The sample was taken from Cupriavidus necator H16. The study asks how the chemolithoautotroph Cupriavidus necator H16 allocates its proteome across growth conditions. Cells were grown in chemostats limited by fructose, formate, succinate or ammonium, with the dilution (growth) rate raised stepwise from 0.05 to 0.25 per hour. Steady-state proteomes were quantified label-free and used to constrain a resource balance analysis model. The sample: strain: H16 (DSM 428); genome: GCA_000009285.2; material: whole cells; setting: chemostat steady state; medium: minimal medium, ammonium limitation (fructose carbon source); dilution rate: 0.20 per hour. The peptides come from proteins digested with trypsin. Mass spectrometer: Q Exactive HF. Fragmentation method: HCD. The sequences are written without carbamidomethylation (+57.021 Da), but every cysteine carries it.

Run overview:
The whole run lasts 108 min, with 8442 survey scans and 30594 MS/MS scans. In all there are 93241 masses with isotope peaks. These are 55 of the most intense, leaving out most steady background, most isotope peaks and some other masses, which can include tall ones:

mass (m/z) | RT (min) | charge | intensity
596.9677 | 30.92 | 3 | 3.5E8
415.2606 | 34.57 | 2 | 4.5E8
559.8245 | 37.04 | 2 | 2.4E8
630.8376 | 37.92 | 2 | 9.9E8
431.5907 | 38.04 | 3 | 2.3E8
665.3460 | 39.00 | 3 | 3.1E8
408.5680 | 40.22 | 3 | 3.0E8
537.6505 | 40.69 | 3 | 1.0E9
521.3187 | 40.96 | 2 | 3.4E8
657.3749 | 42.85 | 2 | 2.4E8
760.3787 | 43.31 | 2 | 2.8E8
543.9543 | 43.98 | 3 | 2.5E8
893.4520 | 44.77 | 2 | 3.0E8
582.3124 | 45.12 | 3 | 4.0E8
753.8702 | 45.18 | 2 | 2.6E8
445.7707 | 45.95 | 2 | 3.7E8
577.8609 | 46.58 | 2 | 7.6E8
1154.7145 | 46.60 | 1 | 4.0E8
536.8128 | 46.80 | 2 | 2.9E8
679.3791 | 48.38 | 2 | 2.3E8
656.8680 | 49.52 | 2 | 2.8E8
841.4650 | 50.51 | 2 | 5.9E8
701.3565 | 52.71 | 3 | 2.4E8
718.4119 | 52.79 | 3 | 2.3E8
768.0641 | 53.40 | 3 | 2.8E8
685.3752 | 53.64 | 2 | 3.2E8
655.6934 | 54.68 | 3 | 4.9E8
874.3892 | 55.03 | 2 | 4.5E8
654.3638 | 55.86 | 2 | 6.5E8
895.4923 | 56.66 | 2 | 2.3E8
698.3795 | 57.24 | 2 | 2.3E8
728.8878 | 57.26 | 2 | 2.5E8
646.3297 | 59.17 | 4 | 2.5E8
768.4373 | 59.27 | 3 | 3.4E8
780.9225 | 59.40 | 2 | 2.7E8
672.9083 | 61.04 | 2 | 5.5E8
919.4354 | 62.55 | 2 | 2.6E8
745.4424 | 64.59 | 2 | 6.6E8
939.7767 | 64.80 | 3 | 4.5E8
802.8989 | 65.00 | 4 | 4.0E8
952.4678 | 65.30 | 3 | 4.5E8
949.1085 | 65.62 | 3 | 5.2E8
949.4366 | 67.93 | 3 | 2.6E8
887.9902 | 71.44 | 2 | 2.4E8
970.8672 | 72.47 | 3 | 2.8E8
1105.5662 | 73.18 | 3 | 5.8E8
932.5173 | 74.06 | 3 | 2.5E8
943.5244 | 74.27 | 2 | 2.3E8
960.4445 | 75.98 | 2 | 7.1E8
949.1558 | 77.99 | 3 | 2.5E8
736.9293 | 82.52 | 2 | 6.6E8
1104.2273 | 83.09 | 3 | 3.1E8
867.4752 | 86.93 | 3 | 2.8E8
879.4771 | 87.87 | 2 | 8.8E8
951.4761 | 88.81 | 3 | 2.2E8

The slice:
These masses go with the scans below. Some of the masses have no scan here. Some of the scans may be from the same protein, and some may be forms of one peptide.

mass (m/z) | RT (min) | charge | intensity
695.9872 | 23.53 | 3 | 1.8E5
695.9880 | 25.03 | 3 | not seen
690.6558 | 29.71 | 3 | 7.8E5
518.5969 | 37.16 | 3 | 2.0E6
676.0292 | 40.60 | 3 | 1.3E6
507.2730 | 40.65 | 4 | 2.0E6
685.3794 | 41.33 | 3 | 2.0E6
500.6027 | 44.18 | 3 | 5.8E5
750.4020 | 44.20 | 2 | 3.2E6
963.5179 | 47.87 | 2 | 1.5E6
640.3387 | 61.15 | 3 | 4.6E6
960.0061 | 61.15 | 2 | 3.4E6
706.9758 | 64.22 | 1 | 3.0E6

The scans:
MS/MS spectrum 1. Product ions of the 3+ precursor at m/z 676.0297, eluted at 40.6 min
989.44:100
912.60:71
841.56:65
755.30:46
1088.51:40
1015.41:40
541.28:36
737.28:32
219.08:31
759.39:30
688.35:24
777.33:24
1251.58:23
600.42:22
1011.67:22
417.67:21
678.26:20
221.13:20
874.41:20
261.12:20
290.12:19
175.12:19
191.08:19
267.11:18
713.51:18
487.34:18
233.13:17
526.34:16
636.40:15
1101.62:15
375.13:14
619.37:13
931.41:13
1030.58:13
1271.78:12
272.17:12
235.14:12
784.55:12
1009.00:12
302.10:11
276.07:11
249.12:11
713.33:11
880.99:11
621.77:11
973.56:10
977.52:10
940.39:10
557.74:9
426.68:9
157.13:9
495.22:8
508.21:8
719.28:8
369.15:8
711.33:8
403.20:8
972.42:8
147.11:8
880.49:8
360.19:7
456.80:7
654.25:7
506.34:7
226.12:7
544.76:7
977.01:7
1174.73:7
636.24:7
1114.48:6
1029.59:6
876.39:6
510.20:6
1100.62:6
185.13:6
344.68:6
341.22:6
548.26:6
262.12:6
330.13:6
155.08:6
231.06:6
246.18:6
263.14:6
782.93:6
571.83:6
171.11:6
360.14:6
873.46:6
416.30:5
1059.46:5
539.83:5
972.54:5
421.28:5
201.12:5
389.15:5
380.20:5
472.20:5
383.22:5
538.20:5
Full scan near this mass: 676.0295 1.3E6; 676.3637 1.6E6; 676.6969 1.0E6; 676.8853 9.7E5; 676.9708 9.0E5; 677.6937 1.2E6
Ranking:
1. HEAGDGSTPYVAGALLAIRK: 0.99
From: 4-hydroxy-tetrahydrodipicolinate reductase (CNECB9_2870004, A0A1K0IGY5)
Marked peaks: 147.11: y1; 267.11: b2; 360.19: internal-PYV; 369.15: b8-H2O²⁺; 416.30: y3; 417.67: b9-H2O²⁺; 421.28: y8²⁺; 426.68: b9²⁺; 456.80: y9²⁺; 487.34: y4; 506.34: y10²⁺; 508.21: b10²⁺; 510.20: b5; 557.74: b11²⁺; 600.42: y5; 621.77: b13²⁺; 636.24: b7-H2O; 636.40: y12²⁺; 654.25: b7; 713.51: y6; 737.28: b8-H2O; 755.30: b8; 784.55: y7; 841.56: y8; 880.49: y18²⁺; 880.99: y18²⁺+i; 912.60: y9; 1011.67: y10; 1015.41: b10; 1114.48: b11; 1174.73: y11; 1271.78: y12
Probable co-eluting peptide: M[+15.9949]AALCDVYVNDAFGTAHR, charge 3, m/z 676.31; its peaks: 175.12: y1; 219.08: b2; 290.12: b3; 383.22: y3; 403.20: b4; 541.28: y5; 678.26: b6; 688.35: y6; 759.39: y7; 777.33: b7; 874.41: y8; 940.39: b8

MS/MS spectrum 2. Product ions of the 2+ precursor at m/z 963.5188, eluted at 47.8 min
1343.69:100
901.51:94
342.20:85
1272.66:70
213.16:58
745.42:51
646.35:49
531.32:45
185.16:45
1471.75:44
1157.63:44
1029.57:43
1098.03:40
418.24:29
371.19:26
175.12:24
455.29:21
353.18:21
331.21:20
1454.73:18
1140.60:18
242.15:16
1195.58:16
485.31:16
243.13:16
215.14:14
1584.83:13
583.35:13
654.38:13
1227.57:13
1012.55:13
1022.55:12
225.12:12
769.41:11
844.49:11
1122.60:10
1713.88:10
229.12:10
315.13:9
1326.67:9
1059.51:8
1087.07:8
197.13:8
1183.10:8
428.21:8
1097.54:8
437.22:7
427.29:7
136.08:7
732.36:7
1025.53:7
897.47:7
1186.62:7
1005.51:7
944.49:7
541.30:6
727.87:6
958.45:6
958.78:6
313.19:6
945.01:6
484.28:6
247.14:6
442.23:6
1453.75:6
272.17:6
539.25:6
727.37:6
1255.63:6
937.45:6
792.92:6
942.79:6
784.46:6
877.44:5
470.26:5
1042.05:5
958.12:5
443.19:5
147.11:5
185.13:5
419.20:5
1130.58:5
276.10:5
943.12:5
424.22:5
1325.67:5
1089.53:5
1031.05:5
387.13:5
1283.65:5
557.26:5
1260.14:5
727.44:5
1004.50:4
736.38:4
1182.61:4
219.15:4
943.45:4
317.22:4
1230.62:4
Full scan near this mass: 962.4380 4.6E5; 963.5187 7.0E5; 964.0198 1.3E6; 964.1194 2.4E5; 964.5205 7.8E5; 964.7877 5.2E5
Ranking:
1. LVELQADQQGVVDLSGVR: 0.99
From: Hydrogenase maturation factor HypC (hypC, P31900)
Marked peaks: 175.12: y1; 185.16: a2; 213.16: b2; 229.12: internal-VE; 242.15: internal-LQ; 313.19: internal-LQA; 315.13: internal-QAD; 331.21: y3; 342.20: b3; 418.24: y4; 427.29: a4; 428.21: internal-LQAD; 442.23: internal-ELQA; 443.19: internal-QADQ; 455.29: b4; 470.26: internal-VELQ; 531.32: y5; 583.35: b5; 646.35: y6; 654.38: b6; 727.37: y14-H2O²⁺; 727.87: y14-NH3²⁺; 736.38: y14²⁺; 745.42: y7; 769.41: b7; 792.92: y15²⁺; 844.49: y8; 897.47: b8; 901.51: y9; 1012.55: y10-NH3; 1025.53: b9; 1029.57: y10; 1140.60: y11-NH3; 1157.63: y11; 1255.63: y12-NH3; 1272.66: y12; 1326.67: y13-NH3; 1343.69: y13; 1453.75: y14-H2O; 1454.73: y14-NH3; 1471.75: y14; 1584.83: y15; 1713.88: y16
Probable co-eluting peptide: IEQM[+15.9949]QAEGVTFRPGVMVTDGELPAGIK, charge 3, m/z 963.82; its peaks: 147.11: y1; 243.13: b2; 317.22: y3; 371.19: b3; 485.31: y5; 727.44: y7; 784.46: y8

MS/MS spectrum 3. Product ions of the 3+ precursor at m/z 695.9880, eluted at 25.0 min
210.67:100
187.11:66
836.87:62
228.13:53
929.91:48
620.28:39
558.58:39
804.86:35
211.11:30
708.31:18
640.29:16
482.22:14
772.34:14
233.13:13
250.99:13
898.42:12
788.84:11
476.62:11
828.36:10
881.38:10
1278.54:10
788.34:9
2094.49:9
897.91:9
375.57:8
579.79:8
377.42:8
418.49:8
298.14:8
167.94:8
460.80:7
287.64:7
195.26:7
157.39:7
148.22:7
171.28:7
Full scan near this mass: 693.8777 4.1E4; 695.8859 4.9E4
Ranking:
1. VQPPASEPM[+15.9949]HGMNIHQEPA: 0.35
2. VQPPASEPMHGM[+15.9949]NIHQEPA: 0.25
From: Hydrogenase maturation factor HypC (hypC, P31900), if the peptide is right
Marked peaks under the best match: 187.11: y2; 211.11: b2-NH3; 228.13: b2; 298.14: y3-H2O; 482.22: internal-PPASE; 620.28: y17³⁺; 788.34: y14-H2O²⁺; 788.84: y14-H2O²⁺+i; 881.38: y16²⁺; 897.91: y17-CH4SO²⁺; 898.42: y17-CH4SO²⁺+i; 929.91: y17²⁺

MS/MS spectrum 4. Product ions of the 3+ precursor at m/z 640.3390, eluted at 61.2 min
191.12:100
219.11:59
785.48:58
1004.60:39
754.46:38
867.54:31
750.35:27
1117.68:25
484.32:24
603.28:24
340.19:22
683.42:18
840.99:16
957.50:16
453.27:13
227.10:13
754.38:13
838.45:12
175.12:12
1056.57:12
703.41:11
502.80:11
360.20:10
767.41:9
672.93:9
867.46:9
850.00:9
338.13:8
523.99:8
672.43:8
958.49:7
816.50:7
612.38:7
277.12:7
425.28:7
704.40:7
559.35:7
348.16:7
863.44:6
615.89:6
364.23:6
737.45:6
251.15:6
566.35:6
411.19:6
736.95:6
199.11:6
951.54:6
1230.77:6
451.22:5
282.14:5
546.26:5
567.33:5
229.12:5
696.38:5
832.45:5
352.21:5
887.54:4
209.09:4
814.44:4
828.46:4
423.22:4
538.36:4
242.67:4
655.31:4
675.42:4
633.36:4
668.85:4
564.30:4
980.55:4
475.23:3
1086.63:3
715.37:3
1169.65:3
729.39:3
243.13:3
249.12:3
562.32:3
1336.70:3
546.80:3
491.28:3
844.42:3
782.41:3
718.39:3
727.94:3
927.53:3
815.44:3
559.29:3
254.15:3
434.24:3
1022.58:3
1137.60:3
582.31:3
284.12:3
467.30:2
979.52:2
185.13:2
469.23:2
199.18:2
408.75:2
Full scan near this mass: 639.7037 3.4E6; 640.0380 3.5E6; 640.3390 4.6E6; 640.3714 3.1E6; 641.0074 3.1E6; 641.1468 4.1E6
Ranking:
1. LPGYQLGVEVIFGADGQR: 0.90
From: 4-hydroxy-tetrahydrodipicolinate reductase (CNECB9_2870004, A0A1K0IGY5)
Marked peaks: 175.12: y1; 360.20: y3; 475.23: y4; 546.26: y5; 559.29: b5; 603.28: y6; 729.39: b7; 750.35: y7; 828.46: b8; 863.44: y8; 957.50: b9; 1056.57: b10; 1169.65: b11
Probable co-eluting peptide: AFEPELILHLAAQPLVR, charge 3, m/z 639.70; its peaks: 219.11: b2; 348.16: b3; 484.32: y4; 612.38: y5; 683.42: y6; 754.46: y7; 867.54: y8; 1004.60: y9; 1117.68: y10; 1230.77: y11

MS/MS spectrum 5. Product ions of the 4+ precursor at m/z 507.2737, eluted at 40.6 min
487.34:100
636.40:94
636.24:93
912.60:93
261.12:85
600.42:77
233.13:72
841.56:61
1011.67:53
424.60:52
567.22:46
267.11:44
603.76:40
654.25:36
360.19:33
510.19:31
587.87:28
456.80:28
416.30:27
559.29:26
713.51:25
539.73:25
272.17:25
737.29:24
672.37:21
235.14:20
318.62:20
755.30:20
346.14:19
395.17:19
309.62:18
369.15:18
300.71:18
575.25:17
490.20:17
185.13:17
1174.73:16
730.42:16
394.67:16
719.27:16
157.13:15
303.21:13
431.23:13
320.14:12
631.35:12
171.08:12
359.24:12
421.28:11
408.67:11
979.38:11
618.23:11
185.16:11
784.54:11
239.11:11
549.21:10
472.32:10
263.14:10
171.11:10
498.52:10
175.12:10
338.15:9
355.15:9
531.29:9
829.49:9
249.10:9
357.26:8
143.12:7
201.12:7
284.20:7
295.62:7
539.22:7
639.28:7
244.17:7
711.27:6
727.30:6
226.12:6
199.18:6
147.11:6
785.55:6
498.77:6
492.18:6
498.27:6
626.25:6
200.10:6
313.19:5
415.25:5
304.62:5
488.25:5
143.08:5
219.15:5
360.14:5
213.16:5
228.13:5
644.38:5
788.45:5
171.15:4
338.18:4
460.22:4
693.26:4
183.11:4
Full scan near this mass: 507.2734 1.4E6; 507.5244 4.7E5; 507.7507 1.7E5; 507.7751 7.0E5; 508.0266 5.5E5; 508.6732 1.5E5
Same neutral mass as scan 1, in a different charge state and at about the same time. Shared peaks include that scan's y7, y8, y8²⁺, y9, y9²⁺, y10, y11 and y12²⁺.
Ranking:
1. HEAGDGSTPYVAGALLAIRK: 0.99
From: 4-hydroxy-tetrahydrodipicolinate reductase (CNECB9_2870004, A0A1K0IGY5)
Marked peaks: 143.12: internal-VA-CO; 147.11: y1; 157.13: internal-AL-CO; 171.11: internal-VA; 185.13: internal-AL; 200.10: internal-AGA; 228.13: internal-VAG; 233.13: internal-PY-CO; 235.14: internal-YV-CO; 239.11: a2; 244.17: y4²⁺; 249.10: b2-H2O; 261.12: internal-PY; 263.14: internal-YV; 267.11: b2; 300.71: y5²⁺; 303.21: y2; 313.19: internal-AGAL; 318.62: b7-H2O²⁺; 320.14: b3-H2O; 338.15: b3; 357.26: y6²⁺; 360.19: internal-PYV; 369.15: b8-H2O²⁺; 395.17: b4; 416.30: y3; 421.28: y8²⁺; 424.60: y12³⁺; 431.23: internal-PYVA; 456.80: y9²⁺; 487.34: y4; 488.25: internal-PYVAG; 492.18: b5-H2O; 510.19: b5; 539.22: a6; 549.21: b6-H2O; 559.29: internal-PYVAGA; 567.22: b6; 587.87: y11²⁺; 600.42: y5; 626.25: a7; 636.24: b7-H2O; 636.40: y12²⁺; 654.25: b7; 713.51: y6; 727.30: a8; 737.29: b8-H2O; 755.30: b8; 784.54: y7; 841.56: y8; 912.60: y9; 1011.67: y10; 1174.73: y11

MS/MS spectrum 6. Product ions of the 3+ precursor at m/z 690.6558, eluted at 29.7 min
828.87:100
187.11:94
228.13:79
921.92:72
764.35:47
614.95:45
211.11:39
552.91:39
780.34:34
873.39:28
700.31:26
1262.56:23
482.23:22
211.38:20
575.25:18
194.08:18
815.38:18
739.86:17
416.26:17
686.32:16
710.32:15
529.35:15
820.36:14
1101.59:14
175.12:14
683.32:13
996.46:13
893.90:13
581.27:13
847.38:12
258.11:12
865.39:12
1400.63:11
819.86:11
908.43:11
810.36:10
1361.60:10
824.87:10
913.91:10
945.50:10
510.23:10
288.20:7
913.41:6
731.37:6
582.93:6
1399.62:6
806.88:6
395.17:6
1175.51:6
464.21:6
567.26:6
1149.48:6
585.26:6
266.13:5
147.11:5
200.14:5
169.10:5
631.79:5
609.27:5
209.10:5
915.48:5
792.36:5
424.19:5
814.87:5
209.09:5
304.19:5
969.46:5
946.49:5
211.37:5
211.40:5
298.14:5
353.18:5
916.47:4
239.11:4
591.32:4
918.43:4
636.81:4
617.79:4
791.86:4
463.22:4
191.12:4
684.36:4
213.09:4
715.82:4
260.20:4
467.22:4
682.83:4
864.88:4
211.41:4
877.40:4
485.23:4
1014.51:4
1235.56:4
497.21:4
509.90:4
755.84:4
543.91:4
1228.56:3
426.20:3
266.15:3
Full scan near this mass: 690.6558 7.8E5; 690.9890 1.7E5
Ranking:
1. VQPPASEPMHGMNIHQEPA: 0.99
From: Hydrogenase maturation factor HypC (hypC, P31900)
Marked peaks: 169.10: y2-H2O; 187.11: y2; 200.14: a2; 211.11: b2-NH3; 228.13: b2; 266.15: internal-PPA; 298.14: y3-H2O; 353.18: internal-PPAS; 395.17: internal-HQE; 426.20: y4-H2O; 482.23: internal-PPASE; 567.26: y10²⁺; 581.27: y5; 614.95: y17³⁺; 631.79: b12²⁺; 780.34: y14-H2O²⁺; 824.87: y15²⁺; 864.88: y16-NH3²⁺; 873.39: y16²⁺; 913.41: y17-NH3²⁺; 913.91: y17-NH3²⁺+i; 921.92: y17²⁺; 996.46: y9; 1262.56: b12; 1361.60: y12

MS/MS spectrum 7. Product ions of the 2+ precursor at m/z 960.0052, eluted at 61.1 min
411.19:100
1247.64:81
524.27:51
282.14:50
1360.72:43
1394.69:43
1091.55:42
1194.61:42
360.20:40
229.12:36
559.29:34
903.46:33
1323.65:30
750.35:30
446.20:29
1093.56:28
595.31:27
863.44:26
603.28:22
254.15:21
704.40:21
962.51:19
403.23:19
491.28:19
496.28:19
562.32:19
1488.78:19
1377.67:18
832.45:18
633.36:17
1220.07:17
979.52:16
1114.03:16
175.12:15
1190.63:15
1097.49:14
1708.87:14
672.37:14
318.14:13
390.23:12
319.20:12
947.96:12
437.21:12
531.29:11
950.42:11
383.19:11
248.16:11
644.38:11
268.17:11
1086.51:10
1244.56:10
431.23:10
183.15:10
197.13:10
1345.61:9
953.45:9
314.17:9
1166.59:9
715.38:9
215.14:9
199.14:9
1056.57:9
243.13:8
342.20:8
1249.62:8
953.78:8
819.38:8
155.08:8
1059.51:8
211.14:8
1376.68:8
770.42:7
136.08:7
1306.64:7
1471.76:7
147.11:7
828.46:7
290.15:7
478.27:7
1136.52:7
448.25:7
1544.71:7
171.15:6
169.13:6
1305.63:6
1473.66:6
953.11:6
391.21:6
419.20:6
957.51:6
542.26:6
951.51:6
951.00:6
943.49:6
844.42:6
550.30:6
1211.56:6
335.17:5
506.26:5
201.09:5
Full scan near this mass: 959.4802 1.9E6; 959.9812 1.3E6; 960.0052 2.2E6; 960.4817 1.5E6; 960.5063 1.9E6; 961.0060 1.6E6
The same neutral mass as scan 4, in a different charge state and at about the same time. Recurring here: scan 4's b8, b9, b10, y1, y3, y6, y7 and y8.
Ranking:
1. LPGYQLGVEVIFGADGQR: 0.99
From: 4-hydroxy-tetrahydrodipicolinate reductase (CNECB9_2870004, A0A1K0IGY5)
Marked peaks: 136.08: Y immonium; 175.12: y1; 183.15: a2; 211.14: b2; 268.17: b3; 318.14: internal-PGY; 342.20: internal-EVI; 360.20: y3; 403.23: a4; 431.23: b4; 446.20: internal-PGYQ; 531.29: a5; 542.26: b5-NH3; 559.29: b5; 603.28: y6; 644.38: a6; 672.37: b6; 750.35: y7; 828.46: b8; 863.44: y8; 903.46: y17²⁺; 951.00: p-H2O²⁺; 957.51: b9; 962.51: y9; 1056.57: b10; 1091.55: y10; 1190.63: y11; 1247.64: y12; 1360.72: y13; 1471.76: y14-NH3; 1488.78: y14; 1708.87: y16

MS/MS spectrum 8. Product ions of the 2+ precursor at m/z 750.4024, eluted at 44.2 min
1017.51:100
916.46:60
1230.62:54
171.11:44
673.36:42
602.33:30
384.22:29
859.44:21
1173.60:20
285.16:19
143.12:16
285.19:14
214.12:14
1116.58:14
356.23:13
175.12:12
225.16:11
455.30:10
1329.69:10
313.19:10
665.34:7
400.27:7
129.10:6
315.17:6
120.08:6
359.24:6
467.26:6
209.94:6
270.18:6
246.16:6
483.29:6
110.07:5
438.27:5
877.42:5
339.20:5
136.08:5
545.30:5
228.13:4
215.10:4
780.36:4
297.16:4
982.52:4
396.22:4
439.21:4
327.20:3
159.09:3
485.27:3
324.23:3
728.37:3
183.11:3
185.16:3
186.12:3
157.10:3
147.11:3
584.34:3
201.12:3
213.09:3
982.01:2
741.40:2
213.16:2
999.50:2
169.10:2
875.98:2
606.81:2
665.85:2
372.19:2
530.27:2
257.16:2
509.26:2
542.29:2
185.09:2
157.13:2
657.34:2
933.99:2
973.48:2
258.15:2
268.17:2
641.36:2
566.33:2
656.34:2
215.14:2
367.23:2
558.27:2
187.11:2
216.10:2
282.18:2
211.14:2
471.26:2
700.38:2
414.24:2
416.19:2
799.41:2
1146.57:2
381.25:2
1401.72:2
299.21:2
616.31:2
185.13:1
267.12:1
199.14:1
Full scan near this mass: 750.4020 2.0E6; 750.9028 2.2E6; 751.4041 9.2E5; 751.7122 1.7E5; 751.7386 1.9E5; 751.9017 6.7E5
Ranking:
1. VAVGGVTGWAGGELAR: 0.99
From: 4-hydroxy-tetrahydrodipicolinate reductase (CNECB9_2870004, A0A1K0IGY5)
Marked peaks: 129.10: internal-VG-CO; 143.12: a2; 157.10: internal-VG; 157.13: internal-LA-CO; 159.09: W immonium; 171.11: b2; 175.12: y1; 183.11: internal-VT-H2O; 185.13: internal-LA; 201.12: internal-VT; 214.12: internal-VGG; 228.13: internal-AVG; 246.16: y2; 258.15: internal-GVT; 270.18: b3; 285.16: internal-AVGG; 299.21: a4; 313.19: internal-VGGV; 315.17: internal-GGVT; 327.20: b4; 356.23: a5; 359.24: y3; 384.22: b5; 416.19: internal-TGWA; 455.30: a6; 471.26: y4-NH3; 483.29: b6; 509.26: y10²⁺; 545.30: y5; 566.33: b7-H2O; 584.34: b7; 602.33: y6; 606.81: y13-H2O²⁺; 641.36: b8; 656.34: y7-NH3; 673.36: y7; 741.40: p-H2O²⁺; 859.44: y8; 916.46: y9; 999.50: y10-H2O; 1017.51: y10; 1116.58: y11; 1173.60: y12; 1230.62: y13; 1329.69: y14

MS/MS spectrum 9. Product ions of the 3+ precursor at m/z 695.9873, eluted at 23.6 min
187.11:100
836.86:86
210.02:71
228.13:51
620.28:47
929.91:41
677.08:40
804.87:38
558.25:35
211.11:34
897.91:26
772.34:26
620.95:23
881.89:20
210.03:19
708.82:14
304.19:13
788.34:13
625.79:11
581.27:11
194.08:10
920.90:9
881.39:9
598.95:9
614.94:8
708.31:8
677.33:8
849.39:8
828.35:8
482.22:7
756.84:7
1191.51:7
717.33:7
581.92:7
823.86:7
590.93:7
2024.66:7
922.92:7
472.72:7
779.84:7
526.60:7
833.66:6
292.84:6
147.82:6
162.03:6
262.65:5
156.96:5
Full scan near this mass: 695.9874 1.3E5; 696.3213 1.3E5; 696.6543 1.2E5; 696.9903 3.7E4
Ranking:
1. VQPPASEPM[+15.9949]HGMNIHQEPA: 0.30
2. VQPPASEPMHGM[+15.9949]NIHQEPA: 0.30
From: Hydrogenase maturation factor HypC (hypC, P31900), if the peptide is right
Marked peaks under the best match: 187.11: y2; 211.11: b2-NH3; 228.13: b2; 482.22: internal-PPASE; 581.27: y5; 620.28: y17³⁺; 677.33: y6-NH3; 788.34: y14-H2O²⁺; 823.86: y15-H2O²⁺; 849.39: y16-CH4SO²⁺; 881.39: y16²⁺; 897.91: y17-CH4SO²⁺; 920.90: y17-H2O²⁺; 929.91: y17²⁺

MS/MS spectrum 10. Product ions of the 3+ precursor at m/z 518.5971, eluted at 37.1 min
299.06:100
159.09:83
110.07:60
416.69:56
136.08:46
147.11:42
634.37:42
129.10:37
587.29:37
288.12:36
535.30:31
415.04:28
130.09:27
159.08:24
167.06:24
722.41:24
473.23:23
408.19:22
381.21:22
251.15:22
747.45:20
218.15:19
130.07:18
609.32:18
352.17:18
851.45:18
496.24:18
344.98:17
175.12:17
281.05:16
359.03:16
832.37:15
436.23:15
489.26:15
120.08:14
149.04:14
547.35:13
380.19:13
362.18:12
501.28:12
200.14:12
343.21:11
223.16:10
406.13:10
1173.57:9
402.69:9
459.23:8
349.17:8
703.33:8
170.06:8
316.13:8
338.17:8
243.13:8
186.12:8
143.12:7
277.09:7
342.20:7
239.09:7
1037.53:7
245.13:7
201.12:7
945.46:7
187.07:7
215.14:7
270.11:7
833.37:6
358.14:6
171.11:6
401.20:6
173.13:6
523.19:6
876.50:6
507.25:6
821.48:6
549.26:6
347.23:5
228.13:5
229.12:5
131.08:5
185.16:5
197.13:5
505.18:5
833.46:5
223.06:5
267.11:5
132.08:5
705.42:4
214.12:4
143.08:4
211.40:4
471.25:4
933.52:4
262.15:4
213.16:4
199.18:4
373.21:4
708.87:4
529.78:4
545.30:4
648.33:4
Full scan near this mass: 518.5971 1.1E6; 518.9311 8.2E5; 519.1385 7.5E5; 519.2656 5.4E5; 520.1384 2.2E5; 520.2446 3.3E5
Ranking:
1. HLEHWEIIDYAK: 0.99
From: 4-hydroxy-tetrahydrodipicolinate reductase (CNECB9_2870004, A0A1K0IGY5)
Marked peaks: 110.07: H immonium; 129.10: y1-H2O; 130.09: y1-NH3; 136.08: Y immonium; 147.11: y1; 159.09: W immonium; 200.14: y2-H2O; 201.12: y2-NH3; 215.14: internal-LE-CO; 218.15: y2; 223.16: a2; 229.12: internal-ID; 243.13: internal-LE; 251.15: b2; 267.11: internal-EH; 316.13: internal-WE; 342.20: internal-IID; 352.17: b5²⁺; 362.18: b3-H2O; 380.19: b3; 381.21: y3; 416.69: b6²⁺; 471.25: internal-EIID; 473.23: b7²⁺; 496.24: y4; 529.78: b8²⁺; 587.29: b9²⁺; 609.32: y5; 703.33: b5; 708.87: y11²⁺; 722.41: y6; 832.37: b6; 851.45: y7; 945.46: b7; 1037.53: y8; 1173.57: b9

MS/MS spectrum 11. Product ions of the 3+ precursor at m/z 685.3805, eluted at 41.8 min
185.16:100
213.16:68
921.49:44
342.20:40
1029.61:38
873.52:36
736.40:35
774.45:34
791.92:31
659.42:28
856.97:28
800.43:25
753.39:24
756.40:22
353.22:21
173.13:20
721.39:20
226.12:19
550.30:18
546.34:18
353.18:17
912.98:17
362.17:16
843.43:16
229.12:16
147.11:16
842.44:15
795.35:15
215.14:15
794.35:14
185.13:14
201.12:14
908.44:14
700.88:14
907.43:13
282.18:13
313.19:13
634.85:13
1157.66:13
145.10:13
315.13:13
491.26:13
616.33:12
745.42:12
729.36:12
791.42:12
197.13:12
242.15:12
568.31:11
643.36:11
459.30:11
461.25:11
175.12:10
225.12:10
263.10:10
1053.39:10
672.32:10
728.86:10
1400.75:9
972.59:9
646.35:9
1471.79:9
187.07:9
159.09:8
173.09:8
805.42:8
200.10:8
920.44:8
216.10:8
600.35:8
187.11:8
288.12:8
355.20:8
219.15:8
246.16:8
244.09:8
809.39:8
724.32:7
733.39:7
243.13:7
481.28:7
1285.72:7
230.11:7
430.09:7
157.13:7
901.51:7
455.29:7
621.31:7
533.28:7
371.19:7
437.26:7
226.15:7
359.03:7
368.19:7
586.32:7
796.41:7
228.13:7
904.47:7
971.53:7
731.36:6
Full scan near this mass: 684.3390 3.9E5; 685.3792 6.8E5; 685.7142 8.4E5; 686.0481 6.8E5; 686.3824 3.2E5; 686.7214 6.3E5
Compared with scan 2, the neutral mass is about 128.10 Da heavier. Recurring here: scan 2's b2, b3 and b4. Shifted by that mass: that scan's y3 to 459.30 (y4 here), y4 to 546.34 (y5 here), y5 to 659.42 (y6 here), y6 to 774.45 (y7 here), y7 to 873.52 (y8 here).
Ranking:
1. LVELQADQQGVVDLSGVRK: 0.99
From: Hydrogenase maturation factor HypC (hypC, P31900)
Marked peaks: 147.11: y1; 173.13: internal-LS-CO; 185.16: a2; 187.07: internal-AD; 200.10: internal-QA; 201.12: internal-LS; 213.16: b2; 215.14: internal-EL-CO; 216.10: internal-DQ-CO; 225.12: internal-EL-H2O; 229.12: internal-VE; 242.15: internal-LQ; 243.13: internal-EL; 244.09: internal-DQ; 313.19: internal-LQA; 315.13: internal-QAD; 342.20: b3; 353.18: internal-ELQ-H2O; 371.19: internal-ELQ; 437.26: y8²⁺; 455.29: b4; 459.30: y4; 546.34: y5; 634.85: y12-NH3²⁺; 643.36: y12²⁺; 659.42: y6; 700.88: y13²⁺; 736.40: y14²⁺; 774.45: y7; 791.42: y15-H2O²⁺; 791.92: y15-NH3²⁺; 800.43: y15²⁺; 856.97: y16²⁺; 873.52: y8; 912.98: y17-NH3²⁺; 921.49: y17²⁺; 972.59: y9; 1029.61: y10; 1157.66: y11; 1285.72: y12; 1400.75: y13; 1471.79: y14

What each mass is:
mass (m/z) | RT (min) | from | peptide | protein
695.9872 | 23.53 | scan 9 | VQPPASEPM[+15.9949]HGMNIHQEPA (only a guess) | hypC, if the peptide is right
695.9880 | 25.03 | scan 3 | VQPPASEPM[+15.9949]HGMNIHQEPA (only a guess) | hypC, if the peptide is right
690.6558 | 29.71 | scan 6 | VQPPASEPMHGMNIHQEPA | hypC
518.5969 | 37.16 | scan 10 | HLEHWEIIDYAK | 4-hydroxy-tetrahydrodipicolinate reductase (A0A1K0IGY5)
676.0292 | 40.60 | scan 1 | HEAGDGSTPYVAGALLAIRK | 4-hydroxy-tetrahydrodipicolinate reductase (A0A1K0IGY5)
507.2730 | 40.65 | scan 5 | HEAGDGSTPYVAGALLAIRK | 4-hydroxy-tetrahydrodipicolinate reductase (A0A1K0IGY5)
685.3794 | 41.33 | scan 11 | LVELQADQQGVVDLSGVRK | hypC
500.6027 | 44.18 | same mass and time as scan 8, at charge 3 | VAVGGVTGWAGGELAR | 4-hydroxy-tetrahydrodipicolinate reductase (A0A1K0IGY5)
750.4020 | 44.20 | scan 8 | VAVGGVTGWAGGELAR | 4-hydroxy-tetrahydrodipicolinate reductase (A0A1K0IGY5)
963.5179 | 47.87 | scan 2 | LVELQADQQGVVDLSGVR | hypC
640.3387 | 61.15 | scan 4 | LPGYQLGVEVIFGADGQR | 4-hydroxy-tetrahydrodipicolinate reductase (A0A1K0IGY5)
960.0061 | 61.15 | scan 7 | LPGYQLGVEVIFGADGQR | 4-hydroxy-tetrahydrodipicolinate reductase (A0A1K0IGY5)
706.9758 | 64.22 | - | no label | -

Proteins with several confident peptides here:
- Scans 1, 4, 5, 7, 8 and 10: 4 peptides of 4-hydroxy-tetrahydrodipicolinate reductase (CNECB9_2870004, A0A1K0IGY5). These scans cover residues 7-22, 145-156, 210-227 and 232-251 of its 269 residues.
- Scans 2, 6 and 11: 3 peptides of Hydrogenase maturation factor HypC (hypC, P31900). These scans cover residues 9-27 and 72-90 of its 90 residues. Scans 3 and 9 may belong here too.